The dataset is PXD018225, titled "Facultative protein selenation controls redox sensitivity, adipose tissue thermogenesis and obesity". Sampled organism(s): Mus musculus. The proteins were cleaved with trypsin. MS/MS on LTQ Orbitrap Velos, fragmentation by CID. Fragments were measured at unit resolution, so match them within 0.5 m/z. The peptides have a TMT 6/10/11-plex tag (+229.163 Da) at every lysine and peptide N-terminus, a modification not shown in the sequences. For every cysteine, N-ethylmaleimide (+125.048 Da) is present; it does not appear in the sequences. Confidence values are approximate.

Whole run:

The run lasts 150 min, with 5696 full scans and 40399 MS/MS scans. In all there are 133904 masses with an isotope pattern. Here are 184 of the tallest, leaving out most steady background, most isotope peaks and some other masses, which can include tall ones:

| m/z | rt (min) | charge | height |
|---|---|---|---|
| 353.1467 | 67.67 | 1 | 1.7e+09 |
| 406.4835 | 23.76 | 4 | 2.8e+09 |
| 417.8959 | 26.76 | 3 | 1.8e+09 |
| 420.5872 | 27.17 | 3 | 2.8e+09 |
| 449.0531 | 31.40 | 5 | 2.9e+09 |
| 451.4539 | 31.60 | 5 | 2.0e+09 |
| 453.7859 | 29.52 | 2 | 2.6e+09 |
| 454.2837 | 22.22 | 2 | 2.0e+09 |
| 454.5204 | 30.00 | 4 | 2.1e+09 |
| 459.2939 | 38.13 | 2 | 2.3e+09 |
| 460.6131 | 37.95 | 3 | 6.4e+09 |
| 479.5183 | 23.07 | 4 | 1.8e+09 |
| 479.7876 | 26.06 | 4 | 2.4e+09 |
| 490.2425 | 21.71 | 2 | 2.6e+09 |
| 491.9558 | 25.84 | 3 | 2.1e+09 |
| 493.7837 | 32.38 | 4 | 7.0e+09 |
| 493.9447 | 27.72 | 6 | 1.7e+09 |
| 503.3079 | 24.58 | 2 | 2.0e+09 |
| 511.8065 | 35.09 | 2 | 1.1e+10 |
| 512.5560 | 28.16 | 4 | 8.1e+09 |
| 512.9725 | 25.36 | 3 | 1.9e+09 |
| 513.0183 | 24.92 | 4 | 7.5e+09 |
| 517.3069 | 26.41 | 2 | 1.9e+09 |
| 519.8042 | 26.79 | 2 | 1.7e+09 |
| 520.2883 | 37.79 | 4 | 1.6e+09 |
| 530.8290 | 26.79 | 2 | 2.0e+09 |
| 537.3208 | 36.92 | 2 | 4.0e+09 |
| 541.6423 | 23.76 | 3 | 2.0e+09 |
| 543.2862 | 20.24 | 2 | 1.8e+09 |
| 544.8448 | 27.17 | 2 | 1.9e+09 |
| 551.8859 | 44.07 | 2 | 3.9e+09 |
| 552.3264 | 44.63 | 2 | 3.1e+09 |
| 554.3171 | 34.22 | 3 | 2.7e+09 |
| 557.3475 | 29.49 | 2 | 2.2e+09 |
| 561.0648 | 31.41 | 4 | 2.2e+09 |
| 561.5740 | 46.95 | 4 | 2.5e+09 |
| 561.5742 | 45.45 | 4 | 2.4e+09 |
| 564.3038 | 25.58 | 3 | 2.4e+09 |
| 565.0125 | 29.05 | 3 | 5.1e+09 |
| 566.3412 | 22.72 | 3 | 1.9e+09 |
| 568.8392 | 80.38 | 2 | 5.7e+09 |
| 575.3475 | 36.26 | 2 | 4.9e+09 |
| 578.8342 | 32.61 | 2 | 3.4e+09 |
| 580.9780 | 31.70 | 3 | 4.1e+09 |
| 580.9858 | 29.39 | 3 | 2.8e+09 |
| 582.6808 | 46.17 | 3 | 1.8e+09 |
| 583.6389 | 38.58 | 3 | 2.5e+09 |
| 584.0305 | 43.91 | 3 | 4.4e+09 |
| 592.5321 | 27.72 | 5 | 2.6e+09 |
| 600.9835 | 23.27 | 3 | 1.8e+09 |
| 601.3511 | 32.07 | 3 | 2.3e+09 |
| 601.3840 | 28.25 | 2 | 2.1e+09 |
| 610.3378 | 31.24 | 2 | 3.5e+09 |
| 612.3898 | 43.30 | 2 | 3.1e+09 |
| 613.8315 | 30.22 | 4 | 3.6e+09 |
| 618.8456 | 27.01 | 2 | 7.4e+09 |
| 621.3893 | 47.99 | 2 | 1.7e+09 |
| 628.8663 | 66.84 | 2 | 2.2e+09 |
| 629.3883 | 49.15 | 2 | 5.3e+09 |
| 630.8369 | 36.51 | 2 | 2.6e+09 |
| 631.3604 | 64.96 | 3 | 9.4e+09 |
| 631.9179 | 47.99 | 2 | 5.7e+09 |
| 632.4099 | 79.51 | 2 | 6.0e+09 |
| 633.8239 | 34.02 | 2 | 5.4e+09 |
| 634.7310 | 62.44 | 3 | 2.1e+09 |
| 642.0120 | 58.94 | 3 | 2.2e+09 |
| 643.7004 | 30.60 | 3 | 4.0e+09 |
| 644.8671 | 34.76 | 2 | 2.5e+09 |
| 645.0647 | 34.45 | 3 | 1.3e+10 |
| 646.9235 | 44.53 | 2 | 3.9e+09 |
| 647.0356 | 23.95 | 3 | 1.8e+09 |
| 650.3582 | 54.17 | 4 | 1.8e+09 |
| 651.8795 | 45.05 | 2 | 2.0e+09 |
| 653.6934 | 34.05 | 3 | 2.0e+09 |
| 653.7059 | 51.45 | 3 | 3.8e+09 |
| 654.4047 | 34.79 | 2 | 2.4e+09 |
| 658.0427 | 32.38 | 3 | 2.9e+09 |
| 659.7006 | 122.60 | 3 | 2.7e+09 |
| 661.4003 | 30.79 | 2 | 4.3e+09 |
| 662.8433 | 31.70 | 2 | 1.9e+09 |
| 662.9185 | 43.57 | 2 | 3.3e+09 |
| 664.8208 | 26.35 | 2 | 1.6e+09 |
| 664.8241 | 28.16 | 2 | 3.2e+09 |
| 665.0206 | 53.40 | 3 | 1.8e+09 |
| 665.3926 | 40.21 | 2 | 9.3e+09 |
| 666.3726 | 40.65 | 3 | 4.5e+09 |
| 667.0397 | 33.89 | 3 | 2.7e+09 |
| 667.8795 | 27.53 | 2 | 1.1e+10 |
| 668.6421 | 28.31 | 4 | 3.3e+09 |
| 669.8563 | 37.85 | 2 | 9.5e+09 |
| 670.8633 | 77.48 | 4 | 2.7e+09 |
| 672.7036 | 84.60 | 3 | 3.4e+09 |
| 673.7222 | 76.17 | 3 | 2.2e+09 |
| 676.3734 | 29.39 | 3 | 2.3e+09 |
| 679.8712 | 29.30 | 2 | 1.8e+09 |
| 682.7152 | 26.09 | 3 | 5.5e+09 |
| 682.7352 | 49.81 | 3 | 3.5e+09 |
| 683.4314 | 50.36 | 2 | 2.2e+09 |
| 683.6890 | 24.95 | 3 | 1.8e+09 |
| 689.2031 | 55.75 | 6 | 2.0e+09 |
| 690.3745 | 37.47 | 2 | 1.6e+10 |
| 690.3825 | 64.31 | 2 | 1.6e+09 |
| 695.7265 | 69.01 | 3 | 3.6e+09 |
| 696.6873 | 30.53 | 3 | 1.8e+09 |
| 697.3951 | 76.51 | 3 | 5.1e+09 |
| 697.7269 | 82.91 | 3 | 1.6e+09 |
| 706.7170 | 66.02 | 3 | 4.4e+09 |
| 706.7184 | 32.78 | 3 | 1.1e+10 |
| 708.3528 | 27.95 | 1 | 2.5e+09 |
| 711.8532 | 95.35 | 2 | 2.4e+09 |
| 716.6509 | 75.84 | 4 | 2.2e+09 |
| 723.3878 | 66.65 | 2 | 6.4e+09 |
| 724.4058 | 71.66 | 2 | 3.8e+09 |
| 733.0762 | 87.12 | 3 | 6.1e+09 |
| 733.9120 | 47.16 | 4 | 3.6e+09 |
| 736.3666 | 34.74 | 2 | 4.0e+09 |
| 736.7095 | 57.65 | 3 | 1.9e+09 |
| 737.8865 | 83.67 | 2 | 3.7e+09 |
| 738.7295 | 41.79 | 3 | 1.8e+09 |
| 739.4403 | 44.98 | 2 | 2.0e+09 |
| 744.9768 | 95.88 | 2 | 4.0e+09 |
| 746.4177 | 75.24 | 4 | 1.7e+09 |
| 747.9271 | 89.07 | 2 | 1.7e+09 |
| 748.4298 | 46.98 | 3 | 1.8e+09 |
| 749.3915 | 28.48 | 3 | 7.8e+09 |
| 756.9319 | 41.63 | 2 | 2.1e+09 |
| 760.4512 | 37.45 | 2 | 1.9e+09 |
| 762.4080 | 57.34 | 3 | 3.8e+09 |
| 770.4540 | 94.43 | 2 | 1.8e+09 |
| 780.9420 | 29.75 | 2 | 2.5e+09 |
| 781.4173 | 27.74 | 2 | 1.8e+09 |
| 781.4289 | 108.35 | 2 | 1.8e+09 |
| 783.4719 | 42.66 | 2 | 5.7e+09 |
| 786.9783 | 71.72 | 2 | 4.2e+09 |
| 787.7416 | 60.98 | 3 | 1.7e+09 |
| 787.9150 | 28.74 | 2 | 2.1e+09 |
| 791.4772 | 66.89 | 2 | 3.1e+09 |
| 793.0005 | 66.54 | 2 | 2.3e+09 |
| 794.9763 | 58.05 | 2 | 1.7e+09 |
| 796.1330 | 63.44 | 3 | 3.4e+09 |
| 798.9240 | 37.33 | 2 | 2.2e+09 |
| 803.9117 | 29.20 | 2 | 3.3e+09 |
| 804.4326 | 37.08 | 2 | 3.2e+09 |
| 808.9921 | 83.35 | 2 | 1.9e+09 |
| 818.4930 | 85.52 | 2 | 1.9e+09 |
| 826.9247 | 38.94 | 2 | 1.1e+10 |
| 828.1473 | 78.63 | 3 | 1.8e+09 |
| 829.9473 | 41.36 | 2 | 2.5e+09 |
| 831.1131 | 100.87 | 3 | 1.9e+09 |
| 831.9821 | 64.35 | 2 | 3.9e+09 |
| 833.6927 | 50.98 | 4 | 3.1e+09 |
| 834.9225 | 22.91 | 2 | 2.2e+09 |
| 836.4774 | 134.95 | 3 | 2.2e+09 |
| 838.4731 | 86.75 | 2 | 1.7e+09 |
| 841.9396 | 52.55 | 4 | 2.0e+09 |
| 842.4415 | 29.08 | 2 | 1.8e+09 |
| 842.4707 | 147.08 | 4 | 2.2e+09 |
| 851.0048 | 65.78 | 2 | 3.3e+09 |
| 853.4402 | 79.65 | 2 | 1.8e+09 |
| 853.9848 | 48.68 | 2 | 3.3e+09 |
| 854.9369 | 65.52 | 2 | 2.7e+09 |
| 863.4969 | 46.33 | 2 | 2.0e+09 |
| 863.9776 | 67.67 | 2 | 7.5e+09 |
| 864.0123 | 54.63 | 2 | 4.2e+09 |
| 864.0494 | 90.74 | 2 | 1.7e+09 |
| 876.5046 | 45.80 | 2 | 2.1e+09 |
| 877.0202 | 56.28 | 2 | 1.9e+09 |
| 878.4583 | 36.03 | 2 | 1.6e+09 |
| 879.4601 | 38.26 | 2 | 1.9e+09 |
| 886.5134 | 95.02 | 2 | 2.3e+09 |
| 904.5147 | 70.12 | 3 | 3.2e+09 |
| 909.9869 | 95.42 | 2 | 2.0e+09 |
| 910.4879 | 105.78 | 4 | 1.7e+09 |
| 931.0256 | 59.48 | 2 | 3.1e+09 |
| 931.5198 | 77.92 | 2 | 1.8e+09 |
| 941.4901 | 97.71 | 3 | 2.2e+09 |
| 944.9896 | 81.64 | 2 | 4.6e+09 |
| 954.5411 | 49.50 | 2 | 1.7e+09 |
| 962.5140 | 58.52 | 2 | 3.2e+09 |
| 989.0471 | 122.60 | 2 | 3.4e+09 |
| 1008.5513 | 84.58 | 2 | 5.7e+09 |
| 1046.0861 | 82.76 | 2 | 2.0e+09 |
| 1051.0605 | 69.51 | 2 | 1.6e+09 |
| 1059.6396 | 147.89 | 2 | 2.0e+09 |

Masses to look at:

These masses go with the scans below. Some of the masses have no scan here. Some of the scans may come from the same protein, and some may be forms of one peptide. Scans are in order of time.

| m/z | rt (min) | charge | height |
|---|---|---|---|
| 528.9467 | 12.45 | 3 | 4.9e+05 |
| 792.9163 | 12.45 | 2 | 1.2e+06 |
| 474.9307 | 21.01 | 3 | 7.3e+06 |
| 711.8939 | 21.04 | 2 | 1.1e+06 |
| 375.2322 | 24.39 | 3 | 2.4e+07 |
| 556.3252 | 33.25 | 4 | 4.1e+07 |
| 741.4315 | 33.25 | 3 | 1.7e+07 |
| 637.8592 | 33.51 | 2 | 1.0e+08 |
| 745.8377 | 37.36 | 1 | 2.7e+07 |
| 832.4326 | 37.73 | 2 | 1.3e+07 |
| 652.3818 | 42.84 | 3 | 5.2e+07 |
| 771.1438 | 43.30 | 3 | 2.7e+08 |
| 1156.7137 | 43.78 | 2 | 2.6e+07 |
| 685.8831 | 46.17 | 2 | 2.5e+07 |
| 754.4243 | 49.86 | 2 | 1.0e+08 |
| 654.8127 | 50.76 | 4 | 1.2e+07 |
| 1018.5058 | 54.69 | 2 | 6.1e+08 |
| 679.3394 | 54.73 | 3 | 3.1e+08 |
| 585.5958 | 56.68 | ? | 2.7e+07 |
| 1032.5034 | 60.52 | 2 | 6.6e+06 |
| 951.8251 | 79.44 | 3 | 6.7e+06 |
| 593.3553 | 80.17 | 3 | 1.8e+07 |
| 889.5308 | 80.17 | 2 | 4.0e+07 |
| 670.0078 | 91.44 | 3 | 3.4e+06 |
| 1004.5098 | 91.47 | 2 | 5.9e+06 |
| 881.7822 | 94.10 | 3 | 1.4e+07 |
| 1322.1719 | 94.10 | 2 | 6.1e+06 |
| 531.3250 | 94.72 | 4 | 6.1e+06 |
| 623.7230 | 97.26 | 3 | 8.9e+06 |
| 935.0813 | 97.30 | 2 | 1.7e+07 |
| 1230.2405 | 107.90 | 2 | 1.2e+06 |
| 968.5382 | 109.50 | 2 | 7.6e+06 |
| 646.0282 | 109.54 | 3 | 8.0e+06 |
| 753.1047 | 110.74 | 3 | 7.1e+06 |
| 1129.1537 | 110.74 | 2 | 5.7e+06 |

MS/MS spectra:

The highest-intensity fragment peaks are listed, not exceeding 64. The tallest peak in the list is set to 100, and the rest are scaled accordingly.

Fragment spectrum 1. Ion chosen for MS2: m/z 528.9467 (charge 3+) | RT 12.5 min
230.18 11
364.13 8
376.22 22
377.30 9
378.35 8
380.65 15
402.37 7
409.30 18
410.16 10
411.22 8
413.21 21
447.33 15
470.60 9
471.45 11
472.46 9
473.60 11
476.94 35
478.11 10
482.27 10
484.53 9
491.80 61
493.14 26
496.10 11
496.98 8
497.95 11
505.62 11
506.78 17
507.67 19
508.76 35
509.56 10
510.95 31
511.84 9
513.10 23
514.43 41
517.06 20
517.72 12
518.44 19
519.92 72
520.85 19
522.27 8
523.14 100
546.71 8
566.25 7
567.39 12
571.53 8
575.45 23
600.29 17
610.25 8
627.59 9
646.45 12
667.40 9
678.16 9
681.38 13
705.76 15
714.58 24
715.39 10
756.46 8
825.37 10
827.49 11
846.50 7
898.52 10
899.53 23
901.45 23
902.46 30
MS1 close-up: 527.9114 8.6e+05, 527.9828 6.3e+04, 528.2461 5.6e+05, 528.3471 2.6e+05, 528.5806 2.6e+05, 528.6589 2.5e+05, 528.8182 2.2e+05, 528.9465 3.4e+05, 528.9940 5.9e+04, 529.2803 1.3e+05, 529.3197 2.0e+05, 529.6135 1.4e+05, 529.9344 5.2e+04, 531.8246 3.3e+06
Candidate: VSPSPAGPQGSSER
Conf.: good
Runners-up: none
Protein: Protein mono-ADP-ribosyltransferase PARP12 (Parp12, Q8BZ20)
Peaks accounted for: 380.65: y7^2 | 409.30: y8^2 | 413.21: b7^2 | 493.14: y10^2 | 523.14: precursor-18^3 | 600.29: b4 | 705.76: b13^2 | 825.37: b7

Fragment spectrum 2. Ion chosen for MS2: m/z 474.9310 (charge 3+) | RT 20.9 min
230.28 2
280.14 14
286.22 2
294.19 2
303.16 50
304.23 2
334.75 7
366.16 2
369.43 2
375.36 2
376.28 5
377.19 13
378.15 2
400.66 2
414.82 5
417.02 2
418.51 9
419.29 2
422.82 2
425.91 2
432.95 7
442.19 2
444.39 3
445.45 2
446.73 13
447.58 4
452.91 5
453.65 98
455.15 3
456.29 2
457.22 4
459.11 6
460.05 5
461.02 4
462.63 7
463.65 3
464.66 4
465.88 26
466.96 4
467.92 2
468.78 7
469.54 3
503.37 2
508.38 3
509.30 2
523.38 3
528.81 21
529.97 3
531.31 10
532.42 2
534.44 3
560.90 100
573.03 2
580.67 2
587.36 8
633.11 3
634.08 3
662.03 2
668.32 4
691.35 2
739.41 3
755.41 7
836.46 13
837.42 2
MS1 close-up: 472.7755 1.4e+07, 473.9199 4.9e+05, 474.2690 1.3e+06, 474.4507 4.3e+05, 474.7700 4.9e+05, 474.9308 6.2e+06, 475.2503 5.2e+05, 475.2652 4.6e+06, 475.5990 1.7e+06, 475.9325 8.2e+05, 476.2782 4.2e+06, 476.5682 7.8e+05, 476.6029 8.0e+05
Candidate: M(ox)PLPAHLDQR
Conf.: firm
Runners-up: none
Protein: Kelch domain-containing protein 7A (Klhdc7a, A2APT9)
Peaks accounted for: 303.16: y2 | 334.75: y5^2 | 377.19: b1 | 378.15: b1+i | 418.51: y7^2 | 446.73: b6^2 | 503.37: b7^2 | 531.31: y4 | 532.42: y4+i | 560.90: b8^2 | 587.36: b3 | 668.32: y5 | 739.41: y6 | 755.41: b5 | 836.46: y7 | 837.42: y7+i

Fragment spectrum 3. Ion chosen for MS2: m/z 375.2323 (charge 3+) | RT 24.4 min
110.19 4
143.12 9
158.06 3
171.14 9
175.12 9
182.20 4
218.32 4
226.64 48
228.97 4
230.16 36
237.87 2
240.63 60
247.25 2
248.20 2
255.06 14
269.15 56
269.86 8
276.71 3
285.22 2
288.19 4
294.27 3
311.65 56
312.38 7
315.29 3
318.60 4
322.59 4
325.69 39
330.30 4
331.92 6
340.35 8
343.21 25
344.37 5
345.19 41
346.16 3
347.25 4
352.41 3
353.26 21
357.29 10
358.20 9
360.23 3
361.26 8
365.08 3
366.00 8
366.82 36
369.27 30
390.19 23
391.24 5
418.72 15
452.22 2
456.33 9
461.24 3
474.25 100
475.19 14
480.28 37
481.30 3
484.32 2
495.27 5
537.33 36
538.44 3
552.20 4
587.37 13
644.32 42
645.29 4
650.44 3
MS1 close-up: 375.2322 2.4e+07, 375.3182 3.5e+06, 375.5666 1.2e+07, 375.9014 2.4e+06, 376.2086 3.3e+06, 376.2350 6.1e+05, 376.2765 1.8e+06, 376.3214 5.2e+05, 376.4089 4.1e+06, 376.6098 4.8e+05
Candidate: LHGLEGLR
Conf.: firm
Runners-up: none
Protein: Molybdenum cofactor biosynthesis protein 1 (Mocs1, Q5RKZ7)
Peaks accounted for: 158.06: y1-17 | 175.12: y1 | 240.63: b2^2 | 269.15: b3^2 | 288.19: y2 | 294.27: y5^2 | 315.29: a1 | 325.69: b4^2 | 343.21: b1 | 345.19: y3 | 369.27: precursor-18^3 | 390.19: b5^2 | 418.72: b6^2 | 474.25: y4 | 480.28: b2 | 481.30: b2+i | 537.33: b3 | 538.44: b3+i | 587.37: y5 | 644.32: y6 | 645.29: y6+i | 650.44: b4

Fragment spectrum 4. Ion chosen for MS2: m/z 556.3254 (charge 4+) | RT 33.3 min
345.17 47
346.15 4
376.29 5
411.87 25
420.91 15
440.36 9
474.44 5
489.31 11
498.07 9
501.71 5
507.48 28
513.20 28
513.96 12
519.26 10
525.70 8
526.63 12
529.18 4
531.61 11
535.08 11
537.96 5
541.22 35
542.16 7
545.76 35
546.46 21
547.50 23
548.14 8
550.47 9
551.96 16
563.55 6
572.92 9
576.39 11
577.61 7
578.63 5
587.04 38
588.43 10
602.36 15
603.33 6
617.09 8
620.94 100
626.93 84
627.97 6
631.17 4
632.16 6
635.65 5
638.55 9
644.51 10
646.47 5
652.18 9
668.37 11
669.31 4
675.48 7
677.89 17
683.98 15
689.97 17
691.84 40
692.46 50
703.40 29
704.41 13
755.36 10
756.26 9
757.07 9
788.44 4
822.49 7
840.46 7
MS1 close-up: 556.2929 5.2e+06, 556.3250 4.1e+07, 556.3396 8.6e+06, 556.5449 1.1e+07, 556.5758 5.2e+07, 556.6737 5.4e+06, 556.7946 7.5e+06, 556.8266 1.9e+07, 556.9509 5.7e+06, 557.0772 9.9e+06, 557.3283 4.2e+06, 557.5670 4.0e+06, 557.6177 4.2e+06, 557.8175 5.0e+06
Candidate: DPPEKFPLHTINTVR
Conf.: firm
Runners-up: none
Protein: Mitochondrial Rho GTPase 2 (Rhot2, Q8JZN7)
Peaks accounted for: 345.17: b1 | 420.91: y7^2 | 489.31: y4 | 541.22: b10^3 | 551.96: precursor-18^4 | 587.04: b6^2 | 602.36: y5 | 603.33: y5+i | 635.65: b7^2 | 668.37: b4 | 669.31: b4+i | 691.84: b8^2 | 703.40: y6 | 704.41: y6+i | 840.46: y7

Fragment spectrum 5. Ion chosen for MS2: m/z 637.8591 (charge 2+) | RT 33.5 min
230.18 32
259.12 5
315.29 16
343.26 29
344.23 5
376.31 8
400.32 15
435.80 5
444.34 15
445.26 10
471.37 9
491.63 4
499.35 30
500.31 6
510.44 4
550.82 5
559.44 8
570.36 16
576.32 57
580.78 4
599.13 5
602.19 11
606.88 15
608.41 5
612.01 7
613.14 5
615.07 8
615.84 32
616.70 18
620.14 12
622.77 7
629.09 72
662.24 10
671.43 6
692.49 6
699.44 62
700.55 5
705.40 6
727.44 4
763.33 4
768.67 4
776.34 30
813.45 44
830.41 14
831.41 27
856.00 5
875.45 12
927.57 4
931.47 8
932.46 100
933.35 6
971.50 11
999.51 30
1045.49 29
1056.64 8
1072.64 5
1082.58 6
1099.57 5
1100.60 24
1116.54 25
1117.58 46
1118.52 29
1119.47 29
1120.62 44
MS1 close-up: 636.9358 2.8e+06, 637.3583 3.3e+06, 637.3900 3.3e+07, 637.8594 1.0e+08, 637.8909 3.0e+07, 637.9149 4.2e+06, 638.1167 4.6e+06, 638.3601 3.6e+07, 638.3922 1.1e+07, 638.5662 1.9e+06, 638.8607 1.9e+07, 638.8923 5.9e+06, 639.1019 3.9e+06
Candidate: LGVAENWTR
Conf.: firm
Runners-up: none
Protein: Probable peptidyl-tRNA hydrolase (Ptrh1, Q8BW00)
Peaks accounted for: 259.12: y2-17 | 315.29: a1 | 343.26: b1 | 400.32: b2 | 444.34: y3-18 | 471.37: a3 | 499.35: b3 | 500.31: b3+i | 570.36: b4 | 576.32: y4 | 629.09: precursor-18^2 | 671.43: a5 | 699.44: b5 | 700.55: b5+i | 705.40: y5 | 776.34: y6 | 813.45: b6 | 875.45: y7 | 932.46: y8 | 933.35: y8+i | 999.51: b7 | 1072.64: a8 | 1082.58: b8-18 | 1100.60: b8

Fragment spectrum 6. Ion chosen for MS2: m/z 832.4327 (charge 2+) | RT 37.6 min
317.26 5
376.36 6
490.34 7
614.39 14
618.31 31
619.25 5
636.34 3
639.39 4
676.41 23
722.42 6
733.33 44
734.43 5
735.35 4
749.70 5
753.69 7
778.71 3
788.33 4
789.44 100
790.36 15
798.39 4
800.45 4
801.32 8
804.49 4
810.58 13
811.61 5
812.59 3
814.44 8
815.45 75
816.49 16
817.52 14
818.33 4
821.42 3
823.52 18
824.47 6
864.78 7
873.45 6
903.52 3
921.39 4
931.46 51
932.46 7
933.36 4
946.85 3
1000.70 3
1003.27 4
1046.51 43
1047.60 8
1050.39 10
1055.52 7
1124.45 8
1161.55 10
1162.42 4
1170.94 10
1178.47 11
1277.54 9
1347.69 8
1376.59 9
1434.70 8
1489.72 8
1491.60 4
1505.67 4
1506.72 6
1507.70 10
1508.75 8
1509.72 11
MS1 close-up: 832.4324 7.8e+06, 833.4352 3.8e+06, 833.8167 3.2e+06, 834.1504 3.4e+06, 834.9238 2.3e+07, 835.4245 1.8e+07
Candidate: SWDDTSEQVVLR
Conf.: firm
Runners-up: none
Protein: Inter-alpha-trypsin inhibitor heavy chain H5 (Itih5, Q8BJD1)
Peaks accounted for: 317.26: b1 | 614.39: y5 | 618.31: b3 | 619.25: b3+i | 733.33: b4 | 734.43: b4+i | 823.52: precursor-18^2 | 921.39: b6 | 931.46: y8 | 932.46: y8+i | 1046.51: y9 | 1047.60: y9+i | 1050.39: b7 | 1161.55: y10 | 1162.42: y10+i | 1178.47: b8 | 1277.54: b9 | 1347.69: y11 | 1376.59: b10 | 1489.72: b11

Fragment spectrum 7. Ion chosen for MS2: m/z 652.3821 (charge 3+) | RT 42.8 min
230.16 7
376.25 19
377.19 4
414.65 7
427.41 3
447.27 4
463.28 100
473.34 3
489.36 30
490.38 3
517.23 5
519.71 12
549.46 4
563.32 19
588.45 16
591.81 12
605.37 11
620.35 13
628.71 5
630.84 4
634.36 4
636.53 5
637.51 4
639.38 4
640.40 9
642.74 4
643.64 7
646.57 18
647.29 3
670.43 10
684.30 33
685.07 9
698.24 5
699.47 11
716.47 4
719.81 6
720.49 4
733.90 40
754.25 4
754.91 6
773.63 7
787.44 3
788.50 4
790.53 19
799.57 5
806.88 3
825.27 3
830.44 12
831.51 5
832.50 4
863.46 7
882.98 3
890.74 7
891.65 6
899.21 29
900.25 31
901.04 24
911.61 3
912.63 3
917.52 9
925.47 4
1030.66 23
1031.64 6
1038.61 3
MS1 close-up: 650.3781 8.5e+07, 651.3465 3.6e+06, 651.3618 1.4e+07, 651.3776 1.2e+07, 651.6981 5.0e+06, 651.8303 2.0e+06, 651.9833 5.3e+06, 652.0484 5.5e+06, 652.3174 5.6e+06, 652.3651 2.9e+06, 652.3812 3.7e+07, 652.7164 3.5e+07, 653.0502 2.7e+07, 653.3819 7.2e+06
Candidate: unidentified

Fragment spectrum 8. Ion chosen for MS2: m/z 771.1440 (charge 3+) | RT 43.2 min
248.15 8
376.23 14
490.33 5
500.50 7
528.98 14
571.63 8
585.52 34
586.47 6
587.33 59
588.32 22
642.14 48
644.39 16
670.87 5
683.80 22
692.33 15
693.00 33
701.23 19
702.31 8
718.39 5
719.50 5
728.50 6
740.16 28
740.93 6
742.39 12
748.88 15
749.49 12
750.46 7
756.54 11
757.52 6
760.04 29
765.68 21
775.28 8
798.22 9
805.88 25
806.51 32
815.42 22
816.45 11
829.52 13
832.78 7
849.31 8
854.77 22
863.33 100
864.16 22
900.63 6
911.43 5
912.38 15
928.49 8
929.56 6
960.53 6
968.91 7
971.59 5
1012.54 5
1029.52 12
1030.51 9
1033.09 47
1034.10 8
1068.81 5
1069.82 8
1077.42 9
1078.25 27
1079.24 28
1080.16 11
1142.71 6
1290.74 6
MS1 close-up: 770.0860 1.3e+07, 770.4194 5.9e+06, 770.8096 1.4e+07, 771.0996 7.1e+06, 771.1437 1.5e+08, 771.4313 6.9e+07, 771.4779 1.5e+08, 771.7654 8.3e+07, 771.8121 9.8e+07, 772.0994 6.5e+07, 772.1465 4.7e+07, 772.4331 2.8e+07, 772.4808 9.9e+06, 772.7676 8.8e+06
Candidate: KQNGIGILTLNNPNK
Conf.: firm
Runners-up: none
Protein: Ethylmalonyl-CoA decarboxylase (Echdc1, Q9D9V3)
Peaks accounted for: 376.23: y1 | 490.33: y2 | 500.50: b5^2 | 528.98: b6^2 | 571.63: y8^2 | 585.52: b7^2 | 587.33: y3 | 588.32: y3+i | 642.14: b8^2 | 692.33: b9^2 | 701.23: y4 | 702.31: y4+i | 740.16: b10-18^2 | 742.39: y12^2 | 748.88: b10^2 | 805.88: b11^2 | 815.42: y5 | 816.45: y5+i | 829.52: b3 | 863.33: b12^2 or y14^2 | 928.49: y6 | 929.56: y6+i | 971.59: a5 | 1012.54: y7-17 | 1029.52: y7 | 1030.51: y7+i | 1142.71: y8

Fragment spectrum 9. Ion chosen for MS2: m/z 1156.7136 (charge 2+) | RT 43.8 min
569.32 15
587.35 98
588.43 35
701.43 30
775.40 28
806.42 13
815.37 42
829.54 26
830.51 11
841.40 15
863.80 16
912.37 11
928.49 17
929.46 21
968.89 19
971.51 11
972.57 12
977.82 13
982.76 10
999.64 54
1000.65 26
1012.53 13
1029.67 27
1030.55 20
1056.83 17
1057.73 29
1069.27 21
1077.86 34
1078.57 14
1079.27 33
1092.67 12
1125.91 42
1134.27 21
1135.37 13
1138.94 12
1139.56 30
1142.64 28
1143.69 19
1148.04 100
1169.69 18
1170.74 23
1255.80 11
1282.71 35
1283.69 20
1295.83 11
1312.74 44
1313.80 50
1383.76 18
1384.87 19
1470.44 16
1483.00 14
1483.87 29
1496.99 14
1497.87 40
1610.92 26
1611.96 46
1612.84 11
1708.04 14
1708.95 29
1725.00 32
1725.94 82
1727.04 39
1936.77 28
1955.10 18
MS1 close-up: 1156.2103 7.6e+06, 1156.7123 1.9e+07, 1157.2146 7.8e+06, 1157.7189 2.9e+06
Candidate: KQNGIGILTLNNPNK with an M+1 precursor
Conf.: fair
Runners-up: KQN(deam)GIGILTLNNPNK, speculative
Protein: Ethylmalonyl-CoA decarboxylase (Echdc1, Q9D9V3)
Peaks accounted for under the best match: 569.32: y3-18 | 587.35: y3 or b1 | 701.43: y4 | 815.37: y5 | 829.54: b3 | 830.51: b3+i | 928.49: y6 | 999.64: b5 | 1000.65: b5+i | 1012.53: y7-17 | 1029.67: y7 | 1030.55: y7+i | 1142.64: y8 | 1143.69: y8+i | 1148.04: precursor-17^2 | 1169.69: b7 | 1255.80: y9 | 1282.71: b8 | 1283.69: b8+i | 1312.74: y10 | 1383.76: b9 | 1384.87: b9+i | 1483.00: y12 | 1496.99: b10 | 1610.92: b11 | 1725.00: y14

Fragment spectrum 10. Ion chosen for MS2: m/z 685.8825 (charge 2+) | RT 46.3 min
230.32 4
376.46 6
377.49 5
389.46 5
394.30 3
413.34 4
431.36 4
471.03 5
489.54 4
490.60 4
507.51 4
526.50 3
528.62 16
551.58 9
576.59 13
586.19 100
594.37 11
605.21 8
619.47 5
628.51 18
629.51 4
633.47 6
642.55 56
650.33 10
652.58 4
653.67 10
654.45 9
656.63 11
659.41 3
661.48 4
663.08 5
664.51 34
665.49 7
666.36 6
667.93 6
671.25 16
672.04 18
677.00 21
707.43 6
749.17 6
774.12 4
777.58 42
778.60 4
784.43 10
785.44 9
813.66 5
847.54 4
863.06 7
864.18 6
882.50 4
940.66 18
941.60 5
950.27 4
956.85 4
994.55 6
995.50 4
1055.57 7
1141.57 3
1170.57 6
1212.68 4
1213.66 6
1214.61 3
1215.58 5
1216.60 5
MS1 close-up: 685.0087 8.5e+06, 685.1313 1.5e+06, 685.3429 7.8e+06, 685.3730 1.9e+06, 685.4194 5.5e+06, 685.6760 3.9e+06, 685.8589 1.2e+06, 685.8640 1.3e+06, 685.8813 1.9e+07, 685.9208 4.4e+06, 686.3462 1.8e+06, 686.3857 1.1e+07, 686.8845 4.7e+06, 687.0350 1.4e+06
Candidate: FM(ox)M(ox)NPIK
Conf.: tentative
Runners-up: none
Protein: Adenylate kinase 9 (Ak9, G3UYQ4), if the peptide is right
Peaks accounted for: 586.19: y3 | 671.25: b3 | 677.00: precursor-18^2 | 847.54: y5 | 882.50: b5 | 994.55: y6

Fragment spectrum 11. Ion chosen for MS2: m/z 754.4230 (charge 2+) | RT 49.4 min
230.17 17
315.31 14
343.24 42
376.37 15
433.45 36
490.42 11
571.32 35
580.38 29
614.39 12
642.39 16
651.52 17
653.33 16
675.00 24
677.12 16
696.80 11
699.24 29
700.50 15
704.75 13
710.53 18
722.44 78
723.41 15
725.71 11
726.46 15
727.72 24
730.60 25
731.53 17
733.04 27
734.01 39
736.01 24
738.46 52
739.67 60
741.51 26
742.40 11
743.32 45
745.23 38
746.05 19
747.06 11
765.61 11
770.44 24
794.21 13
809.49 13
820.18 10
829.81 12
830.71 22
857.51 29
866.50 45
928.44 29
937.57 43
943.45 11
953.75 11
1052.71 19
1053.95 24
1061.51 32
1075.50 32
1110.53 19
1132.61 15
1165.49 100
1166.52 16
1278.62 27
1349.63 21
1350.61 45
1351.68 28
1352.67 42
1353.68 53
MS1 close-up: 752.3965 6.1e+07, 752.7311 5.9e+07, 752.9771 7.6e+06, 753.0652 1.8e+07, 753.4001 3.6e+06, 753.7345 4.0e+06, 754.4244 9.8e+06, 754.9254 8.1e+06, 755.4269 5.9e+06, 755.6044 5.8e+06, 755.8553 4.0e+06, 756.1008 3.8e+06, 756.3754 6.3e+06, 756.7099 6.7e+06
Candidate: ICAGASAFGK
Conf.: firm
Runners-up: none
Protein: Electron transfer flavoprotein subunit alpha, mitochondrial (Etfa, Q99LC5)
Peaks accounted for: 315.31: a1 | 343.24: b1 | 376.37: y1 | 433.45: y2 | 571.32: b2 | 580.38: y3 | 614.39: a3 | 642.39: b3 | 651.52: y4 | 699.24: b4 | 738.46: y5 | 745.23: precursor-18^2 | 770.44: b5 | 809.49: y6 | 857.51: b6 | 866.50: y7 | 928.44: b7 | 937.57: y8 | 1075.50: b8 | 1132.61: b9 | 1165.49: y9 | 1166.52: y9+i

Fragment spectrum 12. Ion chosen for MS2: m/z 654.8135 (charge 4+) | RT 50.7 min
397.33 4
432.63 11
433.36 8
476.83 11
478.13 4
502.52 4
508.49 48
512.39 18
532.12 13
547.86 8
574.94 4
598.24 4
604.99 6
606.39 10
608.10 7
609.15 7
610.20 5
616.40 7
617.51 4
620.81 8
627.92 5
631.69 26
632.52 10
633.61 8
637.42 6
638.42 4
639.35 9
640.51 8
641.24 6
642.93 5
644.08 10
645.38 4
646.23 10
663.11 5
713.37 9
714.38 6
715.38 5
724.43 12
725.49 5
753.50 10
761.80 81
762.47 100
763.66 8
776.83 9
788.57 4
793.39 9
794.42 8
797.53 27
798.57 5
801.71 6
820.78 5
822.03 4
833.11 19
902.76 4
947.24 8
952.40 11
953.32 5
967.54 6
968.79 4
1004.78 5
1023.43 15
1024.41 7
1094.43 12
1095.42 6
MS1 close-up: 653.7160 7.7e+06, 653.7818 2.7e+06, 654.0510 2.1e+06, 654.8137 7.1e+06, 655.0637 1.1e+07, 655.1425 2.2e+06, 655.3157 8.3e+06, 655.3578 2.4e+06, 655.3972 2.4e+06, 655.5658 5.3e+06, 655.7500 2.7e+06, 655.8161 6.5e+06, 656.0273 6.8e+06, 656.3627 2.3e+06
Candidate: FTMDCAAPTIHVYEQHENR
Conf.: firm
Runners-up: none
Protein: ER membrane protein complex subunit 8 (Emc8, O70378)
Peaks accounted for: 476.83: b5^2 | 478.13: b2 | 508.49: y12^3 | 512.39: b6^2 | 532.12: y13^3 | 606.39: y9^2 | 631.69: y15^3 | 713.37: y11^2 | 724.43: b4 | 725.49: b4+i | 761.80: y12^2 | 776.83: b17^3 | 797.53: y13^2 | 833.11: y14^2 | 952.40: b5 | 953.32: b5+i | 967.54: b14^2 | 1023.43: b6 | 1024.41: b6+i | 1094.43: b7 | 1095.42: b7+i

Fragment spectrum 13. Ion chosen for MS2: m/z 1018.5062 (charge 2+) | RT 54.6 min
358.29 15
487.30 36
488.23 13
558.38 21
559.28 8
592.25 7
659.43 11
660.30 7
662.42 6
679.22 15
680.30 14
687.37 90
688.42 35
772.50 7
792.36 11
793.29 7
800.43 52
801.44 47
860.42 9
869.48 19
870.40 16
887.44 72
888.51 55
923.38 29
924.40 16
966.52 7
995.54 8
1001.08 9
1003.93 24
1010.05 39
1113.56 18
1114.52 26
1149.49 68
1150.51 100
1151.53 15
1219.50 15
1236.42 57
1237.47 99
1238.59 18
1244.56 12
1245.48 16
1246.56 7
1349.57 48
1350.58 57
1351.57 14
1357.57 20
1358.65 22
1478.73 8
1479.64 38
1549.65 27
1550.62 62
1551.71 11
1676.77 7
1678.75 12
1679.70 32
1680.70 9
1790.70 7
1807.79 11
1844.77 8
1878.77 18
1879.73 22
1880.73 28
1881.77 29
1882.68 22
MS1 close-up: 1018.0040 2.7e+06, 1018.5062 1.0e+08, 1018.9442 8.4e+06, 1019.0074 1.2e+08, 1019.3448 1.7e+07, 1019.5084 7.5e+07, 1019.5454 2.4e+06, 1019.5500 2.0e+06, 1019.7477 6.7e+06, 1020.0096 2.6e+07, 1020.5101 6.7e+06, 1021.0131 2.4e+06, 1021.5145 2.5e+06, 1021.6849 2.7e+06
Candidate: QEAELSPEMISSGSWR
Conf.: firm
Runners-up: none
Protein: Phenylalanine--tRNA ligase alpha subunit (Farsa, Q8C0C7)
Peaks accounted for: 358.29: b1 | 487.30: b2 | 558.38: b3 | 559.28: b3+i | 592.25: y5 | 662.42: y6-17 | 679.22: y6 | 687.37: b4 | 688.42: b4+i | 772.50: a5 | 792.36: y7 | 800.43: b5 | 869.48: b6-18 | 887.44: b6 | 923.38: y8 | 924.40: y8+i | 966.52: b7-18 | 1113.56: b8 | 1149.49: y10 | 1219.50: y11-17 | 1236.42: y11 | 1244.56: b9 | 1349.57: y12 | 1357.57: b10 | 1478.73: y13 | 1549.65: y14 | 1678.75: y15 | 1844.77: b15-17

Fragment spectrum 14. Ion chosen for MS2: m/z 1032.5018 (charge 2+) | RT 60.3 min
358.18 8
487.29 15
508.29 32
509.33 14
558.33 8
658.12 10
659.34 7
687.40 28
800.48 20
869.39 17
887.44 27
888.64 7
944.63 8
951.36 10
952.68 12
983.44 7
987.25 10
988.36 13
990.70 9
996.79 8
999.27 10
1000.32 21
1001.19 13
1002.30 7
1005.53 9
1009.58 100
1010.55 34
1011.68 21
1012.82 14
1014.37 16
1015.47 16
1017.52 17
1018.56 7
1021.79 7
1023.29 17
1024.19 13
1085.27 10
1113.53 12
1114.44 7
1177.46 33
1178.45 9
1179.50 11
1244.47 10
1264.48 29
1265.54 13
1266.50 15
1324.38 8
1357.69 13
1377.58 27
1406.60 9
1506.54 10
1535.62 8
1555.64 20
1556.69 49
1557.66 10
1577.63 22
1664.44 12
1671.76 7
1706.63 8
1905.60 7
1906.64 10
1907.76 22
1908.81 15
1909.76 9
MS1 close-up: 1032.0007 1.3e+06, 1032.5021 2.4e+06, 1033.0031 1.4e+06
Candidate: QEAELSPEMISS(fo)GSWR
Conf.: speculative
Runners-up: QEAELSPEMIS(fo)SGSWR, speculative; QEAELSPEMISSGS(fo)WR, speculative
Protein: Phenylalanine--tRNA ligase alpha subunit (Farsa, Q8C0C7)
Peaks accounted for under the best match: 358.18: b1 | 487.29: b2 | 558.33: b3 | 687.40: b4 | 800.48: b5 | 869.39: b6-18 | 887.44: b6 | 888.64: b6+i | 951.36: y8 | 1023.29: precursor-18^2 | 1113.53: b8 | 1114.44: b8+i | 1177.46: y10 | 1178.45: y10+i | 1244.47: b9 | 1264.48: y11 | 1265.54: y11+i | 1357.69: b10 | 1377.58: y12 | 1506.54: y13 | 1577.63: y14 | 1706.63: y15

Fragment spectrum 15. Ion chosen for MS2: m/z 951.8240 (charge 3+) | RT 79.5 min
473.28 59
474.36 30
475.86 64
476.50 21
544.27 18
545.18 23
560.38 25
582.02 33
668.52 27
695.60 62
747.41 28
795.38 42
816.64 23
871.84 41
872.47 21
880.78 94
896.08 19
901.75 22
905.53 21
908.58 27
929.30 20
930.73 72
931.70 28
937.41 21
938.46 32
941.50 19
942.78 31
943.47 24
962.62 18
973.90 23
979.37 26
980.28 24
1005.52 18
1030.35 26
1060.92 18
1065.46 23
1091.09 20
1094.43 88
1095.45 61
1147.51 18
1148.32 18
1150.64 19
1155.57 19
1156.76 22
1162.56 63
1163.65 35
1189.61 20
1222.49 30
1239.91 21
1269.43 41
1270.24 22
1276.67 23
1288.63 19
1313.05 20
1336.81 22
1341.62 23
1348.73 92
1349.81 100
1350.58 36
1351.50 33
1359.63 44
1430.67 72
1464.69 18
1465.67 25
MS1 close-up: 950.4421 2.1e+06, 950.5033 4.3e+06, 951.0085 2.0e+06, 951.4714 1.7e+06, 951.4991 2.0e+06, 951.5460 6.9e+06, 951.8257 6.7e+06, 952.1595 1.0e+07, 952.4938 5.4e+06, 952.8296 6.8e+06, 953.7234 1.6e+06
Candidate: SCYSLADQLELNPDFSRPSK
Conf.: firm
Runners-up: none
Protein: Glycogen debranching enzyme (Agl, F8VPN4)
Peaks accounted for: 475.86: y6^2 | 545.18: b2 | 560.38: y3 | 582.02: y8^2 | 695.60: y10^2 | 795.38: b4 | 816.64: y12^2 | 880.78: y13^2 | 908.58: b5 | 938.46: y14^2 | 943.47: b14-18^2 | 973.90: y15^2 | 979.37: b6 | 1030.35: y16^2 | 1065.46: y7 | 1094.43: b7 | 1095.45: b7+i | 1147.51: b17^2 | 1155.57: y18^2 | 1162.56: y8 | 1163.65: y8+i | 1222.49: b8 | 1239.91: b19^2 | 1269.43: y19^2 | 1276.67: y9 | 1464.69: b10

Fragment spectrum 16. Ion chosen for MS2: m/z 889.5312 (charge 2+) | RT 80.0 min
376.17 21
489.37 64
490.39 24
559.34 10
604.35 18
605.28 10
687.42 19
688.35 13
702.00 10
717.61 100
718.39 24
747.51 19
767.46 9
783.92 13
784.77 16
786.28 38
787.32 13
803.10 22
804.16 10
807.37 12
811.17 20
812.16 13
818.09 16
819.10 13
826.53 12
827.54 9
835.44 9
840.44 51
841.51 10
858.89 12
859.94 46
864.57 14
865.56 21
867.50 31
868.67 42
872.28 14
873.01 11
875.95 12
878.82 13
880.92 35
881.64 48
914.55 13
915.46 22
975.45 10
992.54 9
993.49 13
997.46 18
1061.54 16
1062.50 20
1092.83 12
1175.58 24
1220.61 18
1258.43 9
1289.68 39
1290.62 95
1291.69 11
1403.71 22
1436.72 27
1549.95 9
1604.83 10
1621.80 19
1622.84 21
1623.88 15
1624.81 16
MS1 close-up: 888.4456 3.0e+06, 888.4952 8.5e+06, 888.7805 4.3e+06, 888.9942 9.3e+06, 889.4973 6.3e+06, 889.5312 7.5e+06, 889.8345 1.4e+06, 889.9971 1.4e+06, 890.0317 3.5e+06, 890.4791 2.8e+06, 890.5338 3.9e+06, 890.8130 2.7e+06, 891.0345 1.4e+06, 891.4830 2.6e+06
Candidate: ISEQVQFLDIK
Conf.: firm
Runners-up: none
Protein: Antiviral innate immune response effector IFIT1 (Ifit1, Q64282)
Peaks accounted for: 376.17: y1 | 489.37: y2 | 490.39: y2+i | 559.34: b3 | 604.35: y3 | 687.42: b4 | 717.61: y4 | 786.28: b5 | 787.32: b5+i | 864.57: y5 | 880.92: precursor-18^2 | 914.55: b6 | 992.54: y6 | 1061.54: b7 | 1289.68: b9

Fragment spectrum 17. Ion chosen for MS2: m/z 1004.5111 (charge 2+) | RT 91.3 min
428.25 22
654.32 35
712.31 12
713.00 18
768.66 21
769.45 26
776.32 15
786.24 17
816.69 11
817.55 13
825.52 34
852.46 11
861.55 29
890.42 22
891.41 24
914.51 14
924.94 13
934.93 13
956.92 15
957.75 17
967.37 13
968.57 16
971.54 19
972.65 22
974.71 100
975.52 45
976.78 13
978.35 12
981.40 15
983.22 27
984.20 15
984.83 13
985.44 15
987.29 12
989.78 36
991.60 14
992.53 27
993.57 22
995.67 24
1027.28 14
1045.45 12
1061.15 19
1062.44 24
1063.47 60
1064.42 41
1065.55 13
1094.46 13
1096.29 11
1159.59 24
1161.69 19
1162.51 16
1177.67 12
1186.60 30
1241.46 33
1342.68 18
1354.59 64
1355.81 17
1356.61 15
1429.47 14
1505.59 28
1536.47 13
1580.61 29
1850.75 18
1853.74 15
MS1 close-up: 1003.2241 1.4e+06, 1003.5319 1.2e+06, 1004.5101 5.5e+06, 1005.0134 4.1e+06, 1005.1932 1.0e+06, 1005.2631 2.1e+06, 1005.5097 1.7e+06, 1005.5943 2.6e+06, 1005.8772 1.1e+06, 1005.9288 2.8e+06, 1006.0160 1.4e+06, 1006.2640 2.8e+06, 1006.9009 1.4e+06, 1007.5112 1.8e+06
Candidate: SGEYSCIFLPEPVGR
Conf.: firm
Runners-up: none
Protein: Basigin (Bsg, P18572)
Peaks accounted for: 428.25: y4 | 654.32: y6 | 914.51: y8 | 981.40: b6 | 995.67: precursor-18^2 | 1094.46: b7 | 1241.46: b8 | 1342.68: y11 | 1354.59: b9 | 1505.59: y12 | 1580.61: b11

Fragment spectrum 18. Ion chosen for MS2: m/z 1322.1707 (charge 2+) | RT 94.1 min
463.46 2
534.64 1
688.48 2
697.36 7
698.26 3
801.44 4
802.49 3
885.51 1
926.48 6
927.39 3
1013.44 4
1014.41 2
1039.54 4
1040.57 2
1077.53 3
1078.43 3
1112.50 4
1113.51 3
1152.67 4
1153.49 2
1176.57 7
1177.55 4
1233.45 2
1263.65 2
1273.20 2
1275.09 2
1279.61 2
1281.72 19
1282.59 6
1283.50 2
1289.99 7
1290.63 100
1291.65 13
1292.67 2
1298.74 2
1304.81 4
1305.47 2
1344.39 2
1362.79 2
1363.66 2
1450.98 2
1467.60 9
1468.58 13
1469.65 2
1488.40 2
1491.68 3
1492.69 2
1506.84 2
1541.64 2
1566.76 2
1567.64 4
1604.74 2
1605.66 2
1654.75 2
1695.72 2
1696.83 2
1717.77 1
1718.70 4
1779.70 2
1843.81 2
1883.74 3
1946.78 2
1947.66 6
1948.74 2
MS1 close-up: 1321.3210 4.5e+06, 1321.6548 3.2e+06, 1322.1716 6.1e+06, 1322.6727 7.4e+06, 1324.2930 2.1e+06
Candidate: NSEQIM(ox)EVGEELINDYASK
Conf.: firm
Runners-up: none
Protein: ER membrane protein complex subunit 2 (Emc2, Q9CRD2)
Peaks accounted for: 688.48: b4 | 697.36: y4 | 698.26: y4+i | 801.44: b5 | 926.48: y6 | 927.39: y6+i | 1039.54: y7 | 1040.57: y7+i | 1077.53: b7 | 1152.67: y8 | 1153.49: y8+i | 1176.57: b8 | 1177.55: b8+i | 1263.65: y9-18 | 1281.72: y9 | 1282.59: y9+i | 1467.60: y11 | 1491.68: b11 | 1492.69: b11+i | 1566.76: y12 | 1604.74: b12 | 1605.66: b12+i | 1946.78: b15

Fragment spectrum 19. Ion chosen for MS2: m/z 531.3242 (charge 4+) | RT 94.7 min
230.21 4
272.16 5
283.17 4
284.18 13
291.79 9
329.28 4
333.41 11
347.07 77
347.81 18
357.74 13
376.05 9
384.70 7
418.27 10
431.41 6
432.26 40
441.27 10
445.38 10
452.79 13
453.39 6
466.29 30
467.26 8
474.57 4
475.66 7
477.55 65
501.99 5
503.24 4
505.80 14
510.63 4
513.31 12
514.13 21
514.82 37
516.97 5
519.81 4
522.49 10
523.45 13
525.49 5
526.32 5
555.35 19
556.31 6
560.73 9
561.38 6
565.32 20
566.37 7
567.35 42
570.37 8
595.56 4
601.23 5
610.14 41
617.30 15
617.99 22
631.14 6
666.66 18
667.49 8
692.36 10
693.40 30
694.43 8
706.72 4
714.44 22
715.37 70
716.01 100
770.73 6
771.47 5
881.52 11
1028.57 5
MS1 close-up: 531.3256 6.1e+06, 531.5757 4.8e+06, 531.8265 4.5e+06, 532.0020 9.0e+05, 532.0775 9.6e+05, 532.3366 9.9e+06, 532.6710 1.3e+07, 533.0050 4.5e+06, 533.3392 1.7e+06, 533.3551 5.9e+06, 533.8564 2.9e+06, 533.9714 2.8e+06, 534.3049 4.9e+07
Candidate: VHVQPVITDLVHGLLPR
Conf.: firm
Runners-up: none
Protein: Methyltransferase HEMK2 (Hemk2, Q6SKR2)
Peaks accounted for: 272.16: y2 | 283.17: b3^2 | 329.28: b1 | 347.07: b4^2 or y6^2 | 445.38: b6^2 | 452.79: y8^2 | 466.29: b2 | 467.26: b2+i | 477.55: y13^3 | 510.63: y9^2 | 523.45: b12^3 | 555.35: y5 | 556.31: y5+i | 560.73: y10^2 | 565.32: b3 | 566.37: b3+i | 610.14: b9^2 | 617.30: y11^2 | 666.66: b10^2 | 692.36: y6 | 693.40: b4 | 694.43: b4+i | 715.37: y13^2

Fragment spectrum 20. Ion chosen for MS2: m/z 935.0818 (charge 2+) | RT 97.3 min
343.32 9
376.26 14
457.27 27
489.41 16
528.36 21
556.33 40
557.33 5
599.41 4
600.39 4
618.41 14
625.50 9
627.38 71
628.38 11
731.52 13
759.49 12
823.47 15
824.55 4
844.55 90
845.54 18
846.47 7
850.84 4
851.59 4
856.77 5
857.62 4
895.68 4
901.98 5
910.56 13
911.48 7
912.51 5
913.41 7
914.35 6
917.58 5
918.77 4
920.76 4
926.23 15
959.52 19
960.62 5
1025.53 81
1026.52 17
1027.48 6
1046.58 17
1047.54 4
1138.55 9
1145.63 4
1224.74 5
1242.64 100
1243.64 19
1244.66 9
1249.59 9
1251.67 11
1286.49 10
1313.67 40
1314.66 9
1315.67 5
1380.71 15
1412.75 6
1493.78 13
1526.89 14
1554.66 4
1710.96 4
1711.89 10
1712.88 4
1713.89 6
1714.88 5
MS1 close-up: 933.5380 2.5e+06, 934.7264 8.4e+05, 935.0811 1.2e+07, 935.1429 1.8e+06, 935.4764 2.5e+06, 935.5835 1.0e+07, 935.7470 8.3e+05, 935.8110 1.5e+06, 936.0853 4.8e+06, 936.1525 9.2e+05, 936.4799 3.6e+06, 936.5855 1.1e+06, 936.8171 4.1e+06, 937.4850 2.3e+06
Candidate: LNVAPVSDIIEIK
Conf.: firm
Runners-up: none
Protein: Electron transfer flavoprotein subunit alpha, mitochondrial (Etfa, Q99LC5)
Peaks accounted for: 343.32: b1 | 376.26: y1 | 457.27: b2 | 489.41: y2 | 528.36: a3 | 556.33: b3 | 557.33: b3+i | 599.41: a4 | 618.41: y3 | 627.38: b4 | 628.38: b4+i | 731.52: y4 | 823.47: b6 | 824.55: b6+i | 844.55: y5 | 845.54: y5+i | 910.56: b7 | 911.48: b7+i | 926.23: precursor-18^2 | 959.52: y6 | 960.62: y6+i | 1025.53: b8 | 1026.52: b8+i | 1046.58: y7 | 1047.54: y7+i | 1138.55: b9 | 1145.63: y8 | 1224.74: y9-18 | 1242.64: y9 | 1243.64: y9+i | 1251.67: b10 | 1313.67: y10 | 1314.66: y10+i | 1380.71: b11 | 1412.75: y11 | 1493.78: b12 | 1526.89: y12

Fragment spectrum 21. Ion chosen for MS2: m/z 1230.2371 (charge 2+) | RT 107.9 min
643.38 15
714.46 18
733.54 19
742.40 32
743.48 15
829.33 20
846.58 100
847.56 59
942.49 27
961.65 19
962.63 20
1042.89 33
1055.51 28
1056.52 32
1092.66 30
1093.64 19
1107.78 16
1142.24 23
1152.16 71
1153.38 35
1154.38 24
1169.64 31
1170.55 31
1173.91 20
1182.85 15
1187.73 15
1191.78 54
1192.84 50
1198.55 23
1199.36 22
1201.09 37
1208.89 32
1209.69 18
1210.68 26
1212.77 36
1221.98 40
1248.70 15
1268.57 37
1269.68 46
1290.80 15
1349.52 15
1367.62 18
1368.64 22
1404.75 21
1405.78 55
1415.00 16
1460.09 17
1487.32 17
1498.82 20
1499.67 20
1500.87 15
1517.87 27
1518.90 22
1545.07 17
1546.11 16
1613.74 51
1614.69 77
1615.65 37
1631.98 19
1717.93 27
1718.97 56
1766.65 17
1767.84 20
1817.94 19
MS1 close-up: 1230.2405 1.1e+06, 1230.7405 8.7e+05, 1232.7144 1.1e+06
Candidate: GGGNQVSLLNVVMDLKK
Conf.: firm
Runners-up: none
Protein: Chromodomain-helicase-DNA-binding protein 4 (Chd4, Q6PDQ2)
Peaks accounted for: 643.38: b5 | 714.46: a6 | 733.54: y2 | 742.40: b6 | 743.48: b6+i | 829.33: b7 | 846.58: y3 | 847.56: y3+i | 942.49: b8 | 961.65: y4 | 1055.51: b9 | 1092.66: y5 | 1093.64: y5+i | 1169.64: b10 | 1191.78: y6 | 1192.84: y6+i | 1268.57: b11 | 1290.80: y7 | 1367.62: b12 | 1404.75: y8 | 1498.82: b13 | 1499.67: b13+i | 1517.87: y9 | 1518.90: y9+i | 1613.74: b14 | 1717.93: y11

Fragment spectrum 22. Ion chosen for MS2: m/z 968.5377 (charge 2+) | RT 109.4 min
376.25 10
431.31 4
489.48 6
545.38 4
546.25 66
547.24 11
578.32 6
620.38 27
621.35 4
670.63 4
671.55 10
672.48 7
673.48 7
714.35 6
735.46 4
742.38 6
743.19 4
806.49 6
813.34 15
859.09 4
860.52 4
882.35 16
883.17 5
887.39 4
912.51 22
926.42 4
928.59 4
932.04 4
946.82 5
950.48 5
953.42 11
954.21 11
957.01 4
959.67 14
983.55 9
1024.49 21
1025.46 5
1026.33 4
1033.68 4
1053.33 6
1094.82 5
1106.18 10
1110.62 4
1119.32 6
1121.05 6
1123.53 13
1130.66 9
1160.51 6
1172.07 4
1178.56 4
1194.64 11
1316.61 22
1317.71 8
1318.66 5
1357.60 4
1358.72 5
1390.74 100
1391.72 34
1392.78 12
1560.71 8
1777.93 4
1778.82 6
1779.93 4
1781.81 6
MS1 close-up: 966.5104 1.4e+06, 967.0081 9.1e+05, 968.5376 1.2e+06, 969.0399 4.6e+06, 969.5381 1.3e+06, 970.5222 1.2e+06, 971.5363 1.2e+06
Candidate: SNDPVAVAFADMLK
Conf.: firm
Runners-up: none
Protein: Tropomodulin-3 (Tmod3, Q9JHJ0)
Peaks accounted for: 376.25: y1 | 431.31: b2 | 546.25: b3 | 547.24: b3+i | 620.38: y3 | 621.35: y3+i | 714.35: a5 | 735.46: y4 | 742.38: b5 | 806.49: y5 | 813.34: b6 | 912.51: b7 | 953.42: y6 | 959.67: precursor-18^2 | 983.55: b8 | 1024.49: y7 | 1025.46: y7+i | 1123.53: y8 | 1130.66: b9 | 1194.64: y9 | 1316.61: b11 | 1317.71: b11+i | 1390.74: y11 | 1391.72: y11+i | 1560.71: b13

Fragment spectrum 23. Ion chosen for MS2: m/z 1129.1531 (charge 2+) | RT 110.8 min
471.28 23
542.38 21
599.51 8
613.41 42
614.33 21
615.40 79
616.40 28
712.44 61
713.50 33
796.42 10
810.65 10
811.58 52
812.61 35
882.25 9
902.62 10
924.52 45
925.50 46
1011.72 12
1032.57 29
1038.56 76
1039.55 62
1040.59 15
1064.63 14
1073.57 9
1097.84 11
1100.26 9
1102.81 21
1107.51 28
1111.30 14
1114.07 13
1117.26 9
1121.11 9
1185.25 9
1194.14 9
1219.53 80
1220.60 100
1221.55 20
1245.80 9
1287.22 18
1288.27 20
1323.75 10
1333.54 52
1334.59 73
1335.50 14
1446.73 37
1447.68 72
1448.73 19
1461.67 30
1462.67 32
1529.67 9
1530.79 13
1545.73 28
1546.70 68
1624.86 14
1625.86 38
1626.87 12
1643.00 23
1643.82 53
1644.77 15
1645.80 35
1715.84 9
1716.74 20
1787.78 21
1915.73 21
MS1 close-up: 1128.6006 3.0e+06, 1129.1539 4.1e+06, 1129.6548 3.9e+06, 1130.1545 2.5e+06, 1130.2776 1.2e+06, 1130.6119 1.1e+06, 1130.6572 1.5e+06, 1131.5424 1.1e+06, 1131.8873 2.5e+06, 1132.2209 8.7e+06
Candidate: LQAAVVLNPGYSSIPPVFR
Conf.: firm
Runners-up: none
Protein: THO complex subunit 5 homolog (Thoc5, Q8BKT7)
Peaks accounted for: 471.28: b2 | 542.38: b3 | 613.41: b4 | 614.33: b4+i | 615.40: y5 | 616.40: y5+i | 712.44: b5 | 713.50: b5+i | 811.58: b6 | 812.61: b6+i | 902.62: y8 | 924.52: b7 | 1038.56: b8 | 1039.55: b8+i | 1219.53: y11 | 1333.54: y12 | 1446.73: y13 | 1529.67: b13 | 1545.73: y14 | 1624.86: b14-18 | 1625.86: b14-17 | 1626.87: b14-17+i | 1643.00: b14 | 1715.84: y16

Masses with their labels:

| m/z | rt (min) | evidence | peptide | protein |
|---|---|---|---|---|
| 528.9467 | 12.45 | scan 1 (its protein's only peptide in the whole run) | VSPSPAGPQGSSER | Parp12 (rests on one peptide) |
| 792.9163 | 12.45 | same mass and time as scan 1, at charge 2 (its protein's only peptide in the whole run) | VSPSPAGPQGSSER | Parp12 (rests on one peptide) |
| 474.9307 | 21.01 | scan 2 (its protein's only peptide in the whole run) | M(ox)PLPAHLDQR | Klhdc7a (rests on one peptide) |
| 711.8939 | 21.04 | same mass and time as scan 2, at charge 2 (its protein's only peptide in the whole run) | M(ox)PLPAHLDQR | Klhdc7a (rests on one peptide) |
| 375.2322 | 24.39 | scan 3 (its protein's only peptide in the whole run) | LHGLEGLR | Mocs1 (rests on one peptide) |
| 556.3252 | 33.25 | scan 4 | DPPEKFPLHTINTVR | Rhot2 |
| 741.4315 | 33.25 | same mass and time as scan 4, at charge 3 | DPPEKFPLHTINTVR | Rhot2 |
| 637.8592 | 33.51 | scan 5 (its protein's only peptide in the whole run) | LGVAENWTR | Ptrh1 (rests on one peptide) |
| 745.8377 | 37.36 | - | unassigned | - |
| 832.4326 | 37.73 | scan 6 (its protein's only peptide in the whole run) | SWDDTSEQVVLR | Itih5 (rests on one peptide) |
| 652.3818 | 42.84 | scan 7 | unassigned | - |
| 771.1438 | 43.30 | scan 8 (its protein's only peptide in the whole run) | KQNGIGILTLNNPNK | Echdc1 (rests on one peptide) |
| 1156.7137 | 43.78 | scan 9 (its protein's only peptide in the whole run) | KQNGIGILTLNNPNK with an M+1 precursor (uncertain) | Echdc1 (rests on one peptide) |
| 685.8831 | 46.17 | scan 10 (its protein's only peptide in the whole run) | FM(ox)M(ox)NPIK (only a guess) | Ak9, if the peptide is right (rests on one peptide) |
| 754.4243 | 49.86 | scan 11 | ICAGASAFGK | Etfa |
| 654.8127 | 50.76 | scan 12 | FTMDCAAPTIHVYEQHENR | Emc8 |
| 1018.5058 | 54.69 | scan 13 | QEAELSPEMISSGSWR | Farsa |
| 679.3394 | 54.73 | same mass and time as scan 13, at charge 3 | QEAELSPEMISSGSWR | Farsa |
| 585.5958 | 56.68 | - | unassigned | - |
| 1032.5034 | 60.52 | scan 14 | QEAELSPEMISS(fo)GSWR (site uncertain) | Farsa |
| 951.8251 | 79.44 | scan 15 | SCYSLADQLELNPDFSRPSK | Agl |
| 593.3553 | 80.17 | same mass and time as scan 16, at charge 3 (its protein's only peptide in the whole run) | ISEQVQFLDIK | Ifit1 (rests on one peptide) |
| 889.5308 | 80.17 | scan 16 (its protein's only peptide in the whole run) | ISEQVQFLDIK | Ifit1 (rests on one peptide) |
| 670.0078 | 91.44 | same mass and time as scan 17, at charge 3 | SGEYSCIFLPEPVGR | Bsg |
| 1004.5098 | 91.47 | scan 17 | SGEYSCIFLPEPVGR | Bsg |
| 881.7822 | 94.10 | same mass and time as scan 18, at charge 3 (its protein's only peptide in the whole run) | NSEQIM(ox)EVGEELINDYASK | Emc2 (rests on one peptide) |
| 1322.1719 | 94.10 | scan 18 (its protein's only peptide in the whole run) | NSEQIM(ox)EVGEELINDYASK | Emc2 (rests on one peptide) |
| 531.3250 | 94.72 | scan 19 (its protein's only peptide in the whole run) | VHVQPVITDLVHGLLPR | Hemk2 (rests on one peptide) |
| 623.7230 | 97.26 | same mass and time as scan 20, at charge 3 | LNVAPVSDIIEIK | Etfa |
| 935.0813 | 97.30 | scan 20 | LNVAPVSDIIEIK | Etfa |
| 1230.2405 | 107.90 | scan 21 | GGGNQVSLLNVVMDLKK | Chd4 |
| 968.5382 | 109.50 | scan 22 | SNDPVAVAFADMLK | Tmod3 |
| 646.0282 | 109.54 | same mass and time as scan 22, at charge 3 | SNDPVAVAFADMLK | Tmod3 |
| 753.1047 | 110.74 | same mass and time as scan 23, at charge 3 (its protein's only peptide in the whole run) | LQAAVVLNPGYSSIPPVFR | Thoc5 (rests on one peptide) |
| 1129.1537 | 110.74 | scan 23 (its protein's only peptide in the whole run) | LQAAVVLNPGYSSIPPVFR | Thoc5 (rests on one peptide) |

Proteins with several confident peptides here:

- Scans 11 and 20: 2 peptides of Electron transfer flavoprotein subunit alpha, mitochondrial (Etfa, Q99LC5). These scans cover residues 108-117 and 127-139 of its 333 residues.